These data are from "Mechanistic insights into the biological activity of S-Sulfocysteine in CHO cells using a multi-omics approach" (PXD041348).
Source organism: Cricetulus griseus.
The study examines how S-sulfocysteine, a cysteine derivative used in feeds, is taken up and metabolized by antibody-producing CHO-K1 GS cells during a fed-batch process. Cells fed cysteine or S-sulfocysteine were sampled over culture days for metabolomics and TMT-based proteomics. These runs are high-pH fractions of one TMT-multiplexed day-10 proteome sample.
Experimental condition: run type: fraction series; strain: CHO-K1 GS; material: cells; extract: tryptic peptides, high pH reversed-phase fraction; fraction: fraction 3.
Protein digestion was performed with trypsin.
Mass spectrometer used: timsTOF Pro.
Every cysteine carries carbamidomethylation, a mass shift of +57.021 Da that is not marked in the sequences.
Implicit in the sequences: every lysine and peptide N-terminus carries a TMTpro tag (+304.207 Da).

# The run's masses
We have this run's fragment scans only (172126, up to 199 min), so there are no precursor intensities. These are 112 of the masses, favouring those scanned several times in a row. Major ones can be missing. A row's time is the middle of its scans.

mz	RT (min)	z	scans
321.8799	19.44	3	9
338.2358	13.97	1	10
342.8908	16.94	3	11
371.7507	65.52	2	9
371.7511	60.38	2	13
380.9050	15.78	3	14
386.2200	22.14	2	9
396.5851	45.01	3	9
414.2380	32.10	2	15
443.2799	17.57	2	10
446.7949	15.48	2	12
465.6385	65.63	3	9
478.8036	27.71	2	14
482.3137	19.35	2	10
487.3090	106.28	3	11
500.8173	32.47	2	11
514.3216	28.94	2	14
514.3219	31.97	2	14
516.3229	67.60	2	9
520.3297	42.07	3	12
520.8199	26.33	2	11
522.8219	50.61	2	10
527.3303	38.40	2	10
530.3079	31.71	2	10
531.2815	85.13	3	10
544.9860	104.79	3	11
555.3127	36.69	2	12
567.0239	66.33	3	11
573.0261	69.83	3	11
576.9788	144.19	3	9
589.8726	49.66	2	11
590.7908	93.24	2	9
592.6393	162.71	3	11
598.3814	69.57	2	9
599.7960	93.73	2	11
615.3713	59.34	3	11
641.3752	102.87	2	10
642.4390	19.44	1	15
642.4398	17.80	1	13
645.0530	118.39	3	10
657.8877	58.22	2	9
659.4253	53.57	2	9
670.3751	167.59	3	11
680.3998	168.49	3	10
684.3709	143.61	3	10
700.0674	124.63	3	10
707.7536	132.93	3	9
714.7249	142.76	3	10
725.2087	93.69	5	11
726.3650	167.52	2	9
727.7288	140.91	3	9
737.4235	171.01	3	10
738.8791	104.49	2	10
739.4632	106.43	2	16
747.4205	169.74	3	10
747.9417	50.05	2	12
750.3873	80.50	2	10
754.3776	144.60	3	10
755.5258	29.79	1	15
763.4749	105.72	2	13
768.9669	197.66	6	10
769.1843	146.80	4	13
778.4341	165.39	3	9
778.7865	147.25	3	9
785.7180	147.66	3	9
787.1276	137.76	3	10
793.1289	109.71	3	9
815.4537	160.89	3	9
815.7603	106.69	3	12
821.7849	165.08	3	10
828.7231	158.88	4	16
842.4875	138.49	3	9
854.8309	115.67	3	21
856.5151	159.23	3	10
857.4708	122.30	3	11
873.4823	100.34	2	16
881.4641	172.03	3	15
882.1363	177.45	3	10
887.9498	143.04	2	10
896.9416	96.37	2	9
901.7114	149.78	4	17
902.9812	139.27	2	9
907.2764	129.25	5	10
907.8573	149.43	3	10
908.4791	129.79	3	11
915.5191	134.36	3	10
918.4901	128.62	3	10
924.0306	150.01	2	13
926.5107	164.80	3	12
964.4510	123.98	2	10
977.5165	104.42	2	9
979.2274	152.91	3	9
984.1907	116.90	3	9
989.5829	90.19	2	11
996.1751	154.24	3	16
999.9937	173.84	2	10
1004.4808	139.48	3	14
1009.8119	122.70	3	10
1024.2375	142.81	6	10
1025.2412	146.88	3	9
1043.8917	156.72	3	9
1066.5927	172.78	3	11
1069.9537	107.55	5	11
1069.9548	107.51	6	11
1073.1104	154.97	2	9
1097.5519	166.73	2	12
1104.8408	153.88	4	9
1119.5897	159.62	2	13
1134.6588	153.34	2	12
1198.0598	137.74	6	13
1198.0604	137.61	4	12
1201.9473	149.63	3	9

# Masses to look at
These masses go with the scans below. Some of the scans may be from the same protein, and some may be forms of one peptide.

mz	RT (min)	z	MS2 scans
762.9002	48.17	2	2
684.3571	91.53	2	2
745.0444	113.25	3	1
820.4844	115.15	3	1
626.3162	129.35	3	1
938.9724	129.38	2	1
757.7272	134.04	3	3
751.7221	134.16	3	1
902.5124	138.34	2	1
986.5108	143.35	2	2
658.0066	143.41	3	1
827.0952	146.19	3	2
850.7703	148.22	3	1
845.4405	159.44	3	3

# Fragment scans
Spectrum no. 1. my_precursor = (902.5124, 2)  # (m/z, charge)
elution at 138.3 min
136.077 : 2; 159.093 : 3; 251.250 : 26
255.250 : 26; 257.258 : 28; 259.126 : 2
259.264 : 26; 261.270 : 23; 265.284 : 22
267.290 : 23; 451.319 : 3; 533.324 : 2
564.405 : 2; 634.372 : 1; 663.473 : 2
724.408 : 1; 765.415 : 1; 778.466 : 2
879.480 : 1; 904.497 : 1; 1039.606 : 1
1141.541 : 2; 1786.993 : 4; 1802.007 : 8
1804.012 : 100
Best match: LDTMNFDVIK
Estimated confidence: fairly high, 90%
From: Polyadenylate-binding protein (Pabpc1, A0A3L7ISI1)
Peak labels:
- y1, 451.32
- b2, 533.32
- y2, 564.41
- b3, 634.37
- y3, 663.47
- b4, 765.42
- y6, 1039.61
- b7, 1141.54
- precursor, 1804.01

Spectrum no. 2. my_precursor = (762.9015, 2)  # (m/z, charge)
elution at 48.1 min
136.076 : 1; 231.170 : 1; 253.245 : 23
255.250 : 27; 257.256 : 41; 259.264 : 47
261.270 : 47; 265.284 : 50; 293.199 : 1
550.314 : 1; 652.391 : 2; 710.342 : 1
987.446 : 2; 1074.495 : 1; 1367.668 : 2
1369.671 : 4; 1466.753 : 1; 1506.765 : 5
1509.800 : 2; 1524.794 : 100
Best match: SASCYNSK
Estimated confidence: fairly high, 90%
From: Trimethyllysine dioxygenase, mitochondrial (Tmlhe, A0A8C2M2M3)
Peak labels:
- immonium Y, 136.08
- b3, 550.31
- y3, 652.39
- b4, 710.34
- b6, 987.45
- precursor, 1524.79

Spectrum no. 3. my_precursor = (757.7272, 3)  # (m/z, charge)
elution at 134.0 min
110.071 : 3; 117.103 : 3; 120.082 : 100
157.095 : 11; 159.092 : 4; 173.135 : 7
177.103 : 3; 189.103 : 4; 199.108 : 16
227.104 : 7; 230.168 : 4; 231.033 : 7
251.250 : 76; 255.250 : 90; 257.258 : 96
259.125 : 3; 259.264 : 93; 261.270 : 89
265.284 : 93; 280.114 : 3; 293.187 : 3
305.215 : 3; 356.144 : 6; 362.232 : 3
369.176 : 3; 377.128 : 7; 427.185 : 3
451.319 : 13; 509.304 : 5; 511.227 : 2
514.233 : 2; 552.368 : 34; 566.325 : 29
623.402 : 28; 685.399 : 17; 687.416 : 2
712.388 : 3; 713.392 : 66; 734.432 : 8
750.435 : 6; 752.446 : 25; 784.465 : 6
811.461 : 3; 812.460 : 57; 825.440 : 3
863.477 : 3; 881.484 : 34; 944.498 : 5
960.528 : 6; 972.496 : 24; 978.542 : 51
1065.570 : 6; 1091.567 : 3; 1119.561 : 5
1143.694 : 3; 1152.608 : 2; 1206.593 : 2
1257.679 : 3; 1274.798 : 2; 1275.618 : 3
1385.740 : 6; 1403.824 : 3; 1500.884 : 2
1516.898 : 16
Best match: GFGFVCFSSPEEATK
Estimated confidence: high, 99%
From: Polyadenylate-binding protein (Pabpc1, A0A3L7ISI1)
Peak labels:
- immonium F, 120.08
- internal PE-CO, 199.11
- internal PE, 227.10
- whole tag, 305.22
- internal PEE, 356.14
- b1, 362.23
- internal PEEA, 427.19
- y1, 451.32
- b2, 509.30
- y2, 552.37
- b3, 566.33
- y3, 623.40
- a4, 685.40
- b4, 713.39
- y4-H2O, 734.43
- y4, 752.45
- a5, 784.47
- b5, 812.46
- y5-H2O, 863.48
- y5, 881.48
- a6, 944.50
- y6-H2O, 960.53
- b6, 972.50
- y6, 978.54
- y7, 1065.57
- a7, 1091.57
- b7, 1119.56
- y8, 1152.61
- b8, 1206.59
- b9-H2O, 1275.62

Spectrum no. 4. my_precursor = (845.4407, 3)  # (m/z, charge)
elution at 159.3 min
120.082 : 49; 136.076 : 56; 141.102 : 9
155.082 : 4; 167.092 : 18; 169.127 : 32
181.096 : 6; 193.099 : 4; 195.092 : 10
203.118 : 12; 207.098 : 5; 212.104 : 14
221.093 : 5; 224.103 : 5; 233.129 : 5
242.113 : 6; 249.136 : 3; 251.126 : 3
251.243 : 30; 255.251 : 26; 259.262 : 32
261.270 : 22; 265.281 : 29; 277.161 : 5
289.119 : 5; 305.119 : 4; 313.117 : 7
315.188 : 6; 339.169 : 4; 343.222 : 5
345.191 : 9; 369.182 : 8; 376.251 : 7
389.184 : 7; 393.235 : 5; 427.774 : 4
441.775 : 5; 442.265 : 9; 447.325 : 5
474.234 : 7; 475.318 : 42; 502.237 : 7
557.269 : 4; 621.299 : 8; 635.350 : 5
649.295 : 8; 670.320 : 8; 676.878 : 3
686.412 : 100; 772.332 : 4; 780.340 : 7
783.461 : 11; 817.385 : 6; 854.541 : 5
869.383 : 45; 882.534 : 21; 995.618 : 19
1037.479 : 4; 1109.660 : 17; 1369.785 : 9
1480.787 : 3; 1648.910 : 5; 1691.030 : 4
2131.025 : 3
Best match: AVPNPVINPYQPAPPSGYFMA
Estimated confidence: high, 99%
From: Polyadenylate-binding protein (Pabpc1, A0A3L7ISI1)
Peak labels:
- immonium F, 120.08
- immonium Y, 136.08
- internal PN, 212.10
- y2, 221.09
- internal PSG-H2O, 224.10
- internal PSG, 242.11
- b1, 376.25
- internal PYQ, 389.18
- a2, 447.33
- b2, 475.32
- internal PYQPA, 557.27
- internal PNPVIN, 635.35
- internal PPSGYF, 649.30
- b4, 686.41
- y7, 772.33
- b5, 783.46
- a6, 854.54
- y8, 869.38
- b6, 882.53
- b7, 995.62
- y10, 1037.48
- b8, 1109.66
- b10, 1369.79
- b13-NH3, 1648.91

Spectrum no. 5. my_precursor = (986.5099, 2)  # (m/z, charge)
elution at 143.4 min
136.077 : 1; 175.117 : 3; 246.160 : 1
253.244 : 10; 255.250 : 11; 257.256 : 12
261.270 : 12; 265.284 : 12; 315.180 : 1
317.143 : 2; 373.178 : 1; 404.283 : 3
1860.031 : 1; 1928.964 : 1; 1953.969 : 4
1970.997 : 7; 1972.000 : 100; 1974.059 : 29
Best match: ETYNALTNWLTDAR
Estimated confidence: low, 60%
From: Ras-related protein Rab-4 (Rab4a, G3GX26), if the peptide is right
Peak labels:
- immonium Y, 136.08
- y1, 175.12
- y2, 246.16
- precursor, 1972.00

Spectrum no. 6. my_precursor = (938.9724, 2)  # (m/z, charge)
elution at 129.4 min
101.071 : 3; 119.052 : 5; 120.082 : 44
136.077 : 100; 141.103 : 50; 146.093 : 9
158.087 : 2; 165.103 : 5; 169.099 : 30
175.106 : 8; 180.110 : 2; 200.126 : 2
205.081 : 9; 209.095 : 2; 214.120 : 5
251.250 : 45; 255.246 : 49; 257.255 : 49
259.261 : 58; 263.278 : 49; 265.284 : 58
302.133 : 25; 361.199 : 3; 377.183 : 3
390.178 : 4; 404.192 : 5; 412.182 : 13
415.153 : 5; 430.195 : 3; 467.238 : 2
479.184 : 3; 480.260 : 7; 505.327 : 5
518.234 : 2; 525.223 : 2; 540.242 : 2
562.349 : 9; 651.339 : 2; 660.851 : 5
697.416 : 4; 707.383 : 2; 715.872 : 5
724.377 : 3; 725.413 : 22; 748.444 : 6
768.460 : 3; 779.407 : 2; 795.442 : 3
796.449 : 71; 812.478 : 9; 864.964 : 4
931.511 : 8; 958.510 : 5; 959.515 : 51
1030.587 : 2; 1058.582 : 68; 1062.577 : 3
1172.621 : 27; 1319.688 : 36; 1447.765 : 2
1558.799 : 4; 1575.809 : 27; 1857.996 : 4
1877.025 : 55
Best match: SLGYAYVNFQQPAD
Estimated confidence: high, 99%
From: Polyadenylate-binding protein (Pabpc1, A0A3L7ISI1)
Peak labels:
- immonium Q, 101.07
- immonium F, 120.08
- immonium Y, 136.08
- y2, 205.08
- y3, 302.13
- internal YVN, 377.18
- internal NFQ, 390.18
- internal FQQ, 404.19
- y4-H2O, 412.18
- y4, 430.20
- b2, 505.33
- internal NFQQ, 518.23
- y5-H2O, 540.24
- b3, 562.35
- a4, 697.42
- b4, 725.41
- b5, 796.45
- a6, 931.51
- b6, 959.52
- a7, 1030.59
- b7, 1058.58
- b8, 1172.62
- b9, 1319.69
- b11, 1575.81

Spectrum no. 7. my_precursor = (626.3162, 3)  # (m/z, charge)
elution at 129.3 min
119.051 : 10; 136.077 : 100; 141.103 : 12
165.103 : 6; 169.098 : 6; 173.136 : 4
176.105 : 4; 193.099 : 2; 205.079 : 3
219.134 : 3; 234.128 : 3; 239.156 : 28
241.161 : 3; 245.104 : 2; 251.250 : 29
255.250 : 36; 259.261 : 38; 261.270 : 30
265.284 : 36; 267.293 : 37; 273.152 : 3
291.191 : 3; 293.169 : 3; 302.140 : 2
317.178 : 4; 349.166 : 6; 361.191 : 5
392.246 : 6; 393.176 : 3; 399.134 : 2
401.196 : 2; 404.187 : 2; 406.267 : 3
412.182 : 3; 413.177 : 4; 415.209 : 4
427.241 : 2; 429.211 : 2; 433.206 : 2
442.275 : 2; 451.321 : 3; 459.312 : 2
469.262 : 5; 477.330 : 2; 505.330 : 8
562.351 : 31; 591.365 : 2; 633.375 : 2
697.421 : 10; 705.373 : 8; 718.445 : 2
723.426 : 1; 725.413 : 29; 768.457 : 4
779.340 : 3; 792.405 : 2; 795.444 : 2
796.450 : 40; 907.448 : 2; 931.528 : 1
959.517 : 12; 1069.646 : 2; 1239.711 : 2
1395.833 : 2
The same neutral mass as scan 6, at another charge and at about the same time. Shared peaks include scan 6's b2, b3, b4, b5, b6 and y2.
Best match: SLGYAYVNFQQPAD
Estimated confidence: high, 99%
From: Polyadenylate-binding protein (Pabpc1, A0A3L7ISI1)
Peak labels:
- immonium Y, 136.08
- y2, 205.08
- b1, 392.25
- y4-H2O, 412.18
- a2, 477.33
- b2, 505.33
- b3, 562.35
- a4, 697.42
- b4, 725.41
- a5, 768.46
- b5, 796.45
- b6, 959.52

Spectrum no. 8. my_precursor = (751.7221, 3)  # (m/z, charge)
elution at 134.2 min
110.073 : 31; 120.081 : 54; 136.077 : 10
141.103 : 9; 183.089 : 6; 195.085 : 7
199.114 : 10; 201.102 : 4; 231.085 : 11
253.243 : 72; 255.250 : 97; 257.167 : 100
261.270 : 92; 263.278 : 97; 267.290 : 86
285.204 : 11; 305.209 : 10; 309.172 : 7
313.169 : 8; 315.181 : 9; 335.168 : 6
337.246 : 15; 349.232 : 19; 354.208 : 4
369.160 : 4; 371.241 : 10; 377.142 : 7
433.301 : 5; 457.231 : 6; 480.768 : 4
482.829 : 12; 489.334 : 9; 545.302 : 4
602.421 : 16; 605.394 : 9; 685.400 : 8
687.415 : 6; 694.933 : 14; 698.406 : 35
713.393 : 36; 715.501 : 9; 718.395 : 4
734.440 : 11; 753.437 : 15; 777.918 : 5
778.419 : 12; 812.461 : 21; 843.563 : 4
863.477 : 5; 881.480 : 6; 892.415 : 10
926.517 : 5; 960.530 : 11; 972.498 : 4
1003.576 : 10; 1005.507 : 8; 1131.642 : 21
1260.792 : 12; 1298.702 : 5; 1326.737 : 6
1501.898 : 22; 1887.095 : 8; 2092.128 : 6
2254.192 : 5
Best match: GFGFVCFSSPEEAT[Dehydrated]K
Estimated confidence: very low, 30%
From: Polyadenylate-binding protein (Pabpc1, A0A3L7ISI1), if the peptide is right
Peak labels:
- immonium F, 120.08
- y6++, 480.77
- y3, 605.39
- a4, 685.40
- b4, 713.39
- y4, 734.44
- b5, 812.46
- y5, 863.48
- y6, 960.53
- b6, 972.50

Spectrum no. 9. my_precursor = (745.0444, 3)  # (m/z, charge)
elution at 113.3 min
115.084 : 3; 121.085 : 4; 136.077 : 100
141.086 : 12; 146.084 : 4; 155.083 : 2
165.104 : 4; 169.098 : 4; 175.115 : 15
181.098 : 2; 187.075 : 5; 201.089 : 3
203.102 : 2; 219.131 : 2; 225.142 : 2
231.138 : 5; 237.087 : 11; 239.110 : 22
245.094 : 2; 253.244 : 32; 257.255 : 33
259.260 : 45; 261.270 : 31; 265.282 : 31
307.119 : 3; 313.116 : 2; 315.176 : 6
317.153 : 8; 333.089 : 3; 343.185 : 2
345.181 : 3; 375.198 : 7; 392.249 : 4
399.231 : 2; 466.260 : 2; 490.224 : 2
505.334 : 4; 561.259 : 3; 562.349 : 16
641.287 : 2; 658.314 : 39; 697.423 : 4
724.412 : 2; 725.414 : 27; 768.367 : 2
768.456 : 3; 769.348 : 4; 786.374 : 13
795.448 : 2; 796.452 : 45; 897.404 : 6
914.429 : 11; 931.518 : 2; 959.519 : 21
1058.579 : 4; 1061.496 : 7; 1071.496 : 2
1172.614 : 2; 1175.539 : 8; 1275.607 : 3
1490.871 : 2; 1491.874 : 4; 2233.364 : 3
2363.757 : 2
Relative to scan 6, the neutral mass is about 356.18 Da heavier. Recurring here: scan 6's b2, b3, b4, b5, b6, b7 and b8. Shifted by that mass: that scan's y2 to 561.26 (y5 here), y3 to 658.31 (y6 here), y4 to 786.37 (y7 here).
Best match: SLGYAYVNFQQPADAER
Estimated confidence: high, 99%
From: Polyadenylate-binding protein (Pabpc1, A0A3L7ISI1)
Peak labels:
- immonium Y, 136.08
- internal PA, 169.10
- y3, 375.20
- b1, 392.25
- y4, 490.22
- b2, 505.33
- y5, 561.26
- b3, 562.35
- y6-NH3, 641.29
- y6, 658.31
- a4, 697.42
- b4, 725.41
- y7-H2O, 768.37
- a5, 768.46
- y7-NH3, 769.35
- y7, 786.37
- b5, 796.45
- y8-NH3, 897.40
- y8, 914.43
- a6, 931.52
- b6, 959.52
- b7, 1058.58
- y9, 1061.50
- b8, 1172.61
- y10, 1175.54

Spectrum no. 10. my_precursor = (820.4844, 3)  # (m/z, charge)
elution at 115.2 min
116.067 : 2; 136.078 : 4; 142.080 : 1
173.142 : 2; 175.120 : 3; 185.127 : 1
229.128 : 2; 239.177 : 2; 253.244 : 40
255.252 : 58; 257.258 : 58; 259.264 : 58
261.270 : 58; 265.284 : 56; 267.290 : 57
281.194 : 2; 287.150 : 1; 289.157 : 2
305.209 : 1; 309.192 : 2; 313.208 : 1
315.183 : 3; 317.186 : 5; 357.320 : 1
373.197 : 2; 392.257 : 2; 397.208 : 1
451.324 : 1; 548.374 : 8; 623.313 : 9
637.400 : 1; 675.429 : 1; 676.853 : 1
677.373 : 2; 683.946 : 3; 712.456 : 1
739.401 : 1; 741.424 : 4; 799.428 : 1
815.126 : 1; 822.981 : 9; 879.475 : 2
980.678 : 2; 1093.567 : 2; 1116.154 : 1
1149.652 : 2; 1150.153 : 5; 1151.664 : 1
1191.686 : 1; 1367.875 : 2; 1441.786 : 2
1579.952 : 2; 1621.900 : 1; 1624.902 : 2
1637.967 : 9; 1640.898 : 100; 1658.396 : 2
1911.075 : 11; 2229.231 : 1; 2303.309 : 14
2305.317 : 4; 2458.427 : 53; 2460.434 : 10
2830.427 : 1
Best match: SLDTASVDLCIKPK
Estimated confidence: fairly high, 90%
From: Trimethyllysine dioxygenase, mitochondrial (Tmlhe, A0A8C2M2M3)
Peak labels:
- y1, 451.32
- y2, 548.37
- y6-NH3++, 675.43
- y6++, 683.95
- b6, 879.48
- y3, 980.68
- b8, 1093.57

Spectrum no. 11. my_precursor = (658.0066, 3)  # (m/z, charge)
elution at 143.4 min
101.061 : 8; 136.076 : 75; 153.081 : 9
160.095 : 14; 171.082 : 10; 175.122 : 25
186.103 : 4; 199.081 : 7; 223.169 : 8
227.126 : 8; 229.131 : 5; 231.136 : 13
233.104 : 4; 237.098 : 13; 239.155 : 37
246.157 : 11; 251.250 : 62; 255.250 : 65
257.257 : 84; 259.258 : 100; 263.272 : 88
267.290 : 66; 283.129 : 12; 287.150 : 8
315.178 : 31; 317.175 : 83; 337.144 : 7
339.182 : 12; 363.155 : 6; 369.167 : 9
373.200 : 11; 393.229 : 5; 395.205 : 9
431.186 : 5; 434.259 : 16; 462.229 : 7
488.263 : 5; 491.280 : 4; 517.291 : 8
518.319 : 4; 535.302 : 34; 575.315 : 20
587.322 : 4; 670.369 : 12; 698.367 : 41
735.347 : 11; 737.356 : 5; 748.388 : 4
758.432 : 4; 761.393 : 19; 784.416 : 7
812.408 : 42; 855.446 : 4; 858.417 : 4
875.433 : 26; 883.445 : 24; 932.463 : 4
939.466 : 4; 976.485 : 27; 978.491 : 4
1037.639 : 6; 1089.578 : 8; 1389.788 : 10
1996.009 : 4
Best match: ETYNALTNWLTDAR
Estimated confidence: high, 99%
From: Ras-related protein Rab-4 (Rab4a, G3GX26)
Peak labels:
- immonium Y, 136.08
- y1, 175.12
- y2-NH3, 229.13
- y2, 246.16
- b1, 434.26
- y4, 462.23
- b2-H2O, 517.29
- b2, 535.30
- y5, 575.32
- a3, 670.37
- b3, 698.37
- y6, 761.39
- a4, 784.42
- b4, 812.41
- a5, 855.45
- y7-NH3, 858.42
- y7, 875.43
- b5, 883.45
- y8, 976.49
- y9, 1089.58

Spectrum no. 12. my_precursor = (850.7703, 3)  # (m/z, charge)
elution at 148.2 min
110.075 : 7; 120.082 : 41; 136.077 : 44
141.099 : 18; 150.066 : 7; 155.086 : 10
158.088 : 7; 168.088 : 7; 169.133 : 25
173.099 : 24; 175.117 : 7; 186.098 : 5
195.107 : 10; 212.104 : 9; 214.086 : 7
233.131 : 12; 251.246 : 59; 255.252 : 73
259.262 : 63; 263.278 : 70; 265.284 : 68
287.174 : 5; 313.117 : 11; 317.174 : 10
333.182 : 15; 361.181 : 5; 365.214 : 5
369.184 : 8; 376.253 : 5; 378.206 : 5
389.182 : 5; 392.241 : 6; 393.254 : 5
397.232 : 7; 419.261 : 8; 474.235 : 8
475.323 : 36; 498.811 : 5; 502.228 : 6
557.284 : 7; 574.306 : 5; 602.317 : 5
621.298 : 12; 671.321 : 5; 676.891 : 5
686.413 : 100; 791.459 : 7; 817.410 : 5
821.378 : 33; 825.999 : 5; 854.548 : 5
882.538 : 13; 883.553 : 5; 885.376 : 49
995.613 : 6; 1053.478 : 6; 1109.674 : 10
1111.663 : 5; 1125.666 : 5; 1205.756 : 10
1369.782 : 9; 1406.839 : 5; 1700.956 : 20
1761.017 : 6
Relative to scan 4, the neutral mass is about 15.99 Da heavier. Shared peaks include scan 4's b1, b2, b4, b6, b7, b8 and b10. Moved by the same mass: scan 4's y8 to 885.38, y10 to 1053.48.
Best match: AVPNPVINPYQPAPPSGYFM[Oxidation]A
Estimated confidence: low, 60%
Lower-ranked matches: AVPNPVINPYQPAP[Oxidation]PSGYFMA (very low, 15%); AVPNPVINPYQPAPP[Oxidation]SGYFMA (very low, 15%)
From: Polyadenylate-binding protein (Pabpc1, A0A3L7ISI1)
Peak labels, taking the likeliest candidate:
- immonium F, 120.08
- immonium Y, 136.08
- b1, 376.25
- internal PYQ, 389.18
- b2, 475.32
- internal PPSGY, 502.23
- b4, 686.41
- a6, 854.55
- b6, 882.54
- y8, 885.38
- b7, 995.61
- y10, 1053.48
- b8, 1109.67
- b10, 1369.78

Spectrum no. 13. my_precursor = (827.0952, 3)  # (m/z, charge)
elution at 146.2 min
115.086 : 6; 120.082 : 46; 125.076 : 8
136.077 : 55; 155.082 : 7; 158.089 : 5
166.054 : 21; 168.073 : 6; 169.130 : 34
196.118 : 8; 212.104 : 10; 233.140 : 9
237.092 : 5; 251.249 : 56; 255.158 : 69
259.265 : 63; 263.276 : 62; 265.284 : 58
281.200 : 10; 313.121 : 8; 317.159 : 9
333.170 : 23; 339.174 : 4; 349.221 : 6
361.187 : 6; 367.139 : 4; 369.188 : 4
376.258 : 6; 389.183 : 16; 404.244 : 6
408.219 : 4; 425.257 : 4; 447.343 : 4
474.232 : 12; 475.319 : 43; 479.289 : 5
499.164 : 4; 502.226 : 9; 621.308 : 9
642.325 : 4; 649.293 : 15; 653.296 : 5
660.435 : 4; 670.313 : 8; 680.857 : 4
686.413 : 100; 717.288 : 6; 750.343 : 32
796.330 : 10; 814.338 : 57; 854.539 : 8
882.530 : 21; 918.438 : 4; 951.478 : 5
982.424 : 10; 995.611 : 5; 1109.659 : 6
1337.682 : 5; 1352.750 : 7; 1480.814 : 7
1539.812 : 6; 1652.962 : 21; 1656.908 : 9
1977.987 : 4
Compared with scan 4, the neutral mass is about 55.04 Da lighter. Recurring here: that scan's b1, b2, b4, b6, b7 and b8. Shifted by that mass: scan 4's y2 to 166.05 (y1 here), y7 to 717.29 (y6 here), y8 to 814.34 (y7 here), y10 to 982.42 (y9 here).
Best match: AVPNPVINPYQPAPPSGYFM[Oxidation]
Estimated confidence: high, 99%
From: Polyadenylate-binding protein (Pabpc1, A0A3L7ISI1)
Peak labels:
- immonium F, 120.08
- immonium Y, 136.08
- y1, 166.05
- y2, 313.12
- b1, 376.26
- internal PYQ, 389.18
- internal VPNP, 408.22
- b2, 475.32
- internal PPSGY, 502.23
- internal PPSGYF, 649.29
- b4, 686.41
- y6, 717.29
- y7-CH4SO, 750.34
- y7-H2O, 796.33
- y7, 814.34
- a6, 854.54
- b6, 882.53
- y9-CH4SO, 918.44
- y9, 982.42
- b7, 995.61
- b8, 1109.66
- b10-NH3, 1352.75
- b11-NH3, 1480.81

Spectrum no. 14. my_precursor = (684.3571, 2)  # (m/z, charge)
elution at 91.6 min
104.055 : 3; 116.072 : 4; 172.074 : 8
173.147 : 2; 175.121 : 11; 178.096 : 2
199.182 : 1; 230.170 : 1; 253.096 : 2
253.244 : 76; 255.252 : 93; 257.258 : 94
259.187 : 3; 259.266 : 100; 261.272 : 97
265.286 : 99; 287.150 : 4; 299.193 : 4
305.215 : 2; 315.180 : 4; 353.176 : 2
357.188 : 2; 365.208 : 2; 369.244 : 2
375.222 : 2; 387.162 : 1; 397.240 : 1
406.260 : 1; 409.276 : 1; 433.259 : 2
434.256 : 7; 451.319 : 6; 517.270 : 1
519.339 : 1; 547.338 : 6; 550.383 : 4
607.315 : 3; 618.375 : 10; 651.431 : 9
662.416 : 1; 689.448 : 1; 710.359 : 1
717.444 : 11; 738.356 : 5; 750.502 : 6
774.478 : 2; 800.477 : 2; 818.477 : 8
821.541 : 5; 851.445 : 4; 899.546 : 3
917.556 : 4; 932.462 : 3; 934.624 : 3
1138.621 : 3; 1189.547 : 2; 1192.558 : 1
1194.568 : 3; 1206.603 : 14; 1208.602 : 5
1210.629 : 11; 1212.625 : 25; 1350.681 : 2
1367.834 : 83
Best match: MNGMLLNDR
Estimated confidence: fairly high, 90%
From: Polyadenylate-binding protein (Pabpc1, A0A3L7ISI1)
Peak labels:
- immonium M, 104.06
- y1, 175.12
- whole tag, 305.22
- y3-NH3, 387.16
- y4, 517.27
- b3, 607.32
- a4, 710.36
- b4, 738.36
- b5, 851.45
- y8, 932.46
Probably mixed in: EIAVTVK, 2+, precursor 684.44. Ions: y1 451.32, b2 547.34, y2 550.38, b3 618.38, y3 651.43, b4 717.44, y4 750.50, y5 821.54, b6 917.56, y6 934.62

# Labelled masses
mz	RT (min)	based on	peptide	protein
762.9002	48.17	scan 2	SASCYNSK	Tmlhe
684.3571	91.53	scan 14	MNGMLLNDR	Pabpc1
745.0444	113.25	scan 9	SLGYAYVNFQQPADAER	Pabpc1
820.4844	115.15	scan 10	SLDTASVDLCIKPK	Tmlhe
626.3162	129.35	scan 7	SLGYAYVNFQQPAD	Pabpc1
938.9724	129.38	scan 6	SLGYAYVNFQQPAD	Pabpc1
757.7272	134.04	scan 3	GFGFVCFSSPEEATK	Pabpc1
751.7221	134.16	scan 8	GFGFVCFSSPEEAT[Dehydrated]K (only a guess)	Pabpc1, if the peptide is right
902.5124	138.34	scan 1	LDTMNFDVIK	Pabpc1
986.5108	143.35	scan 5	ETYNALTNWLTDAR (uncertain)	Rab4a, if the peptide is right
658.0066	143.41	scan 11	ETYNALTNWLTDAR	Rab4a
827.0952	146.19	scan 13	AVPNPVINPYQPAPPSGYFM[Oxidation]	Pabpc1
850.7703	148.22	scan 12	AVPNPVINPYQPAPPSGYFM[Oxidation]A (site uncertain)	Pabpc1
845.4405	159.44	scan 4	AVPNPVINPYQPAPPSGYFMA	Pabpc1

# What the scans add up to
- Scans 1, 3, 4, 6, 7, 9, 12, 13 and 14: 7 peptides of Polyadenylate-binding protein (Pabpc1, A0A3L7ISI1). These scans cover residues 51-67, 69-78, 158-166, 334-348 and 391-411 of its 636 residues. Scan 8 may belong here too.
- Scans 2 and 10: 2 peptides of Trimethyllysine dioxygenase, mitochondrial (Tmlhe, A0A8C2M2M3). These scans cover residues 82-89 and 94-107 of its 421 residues.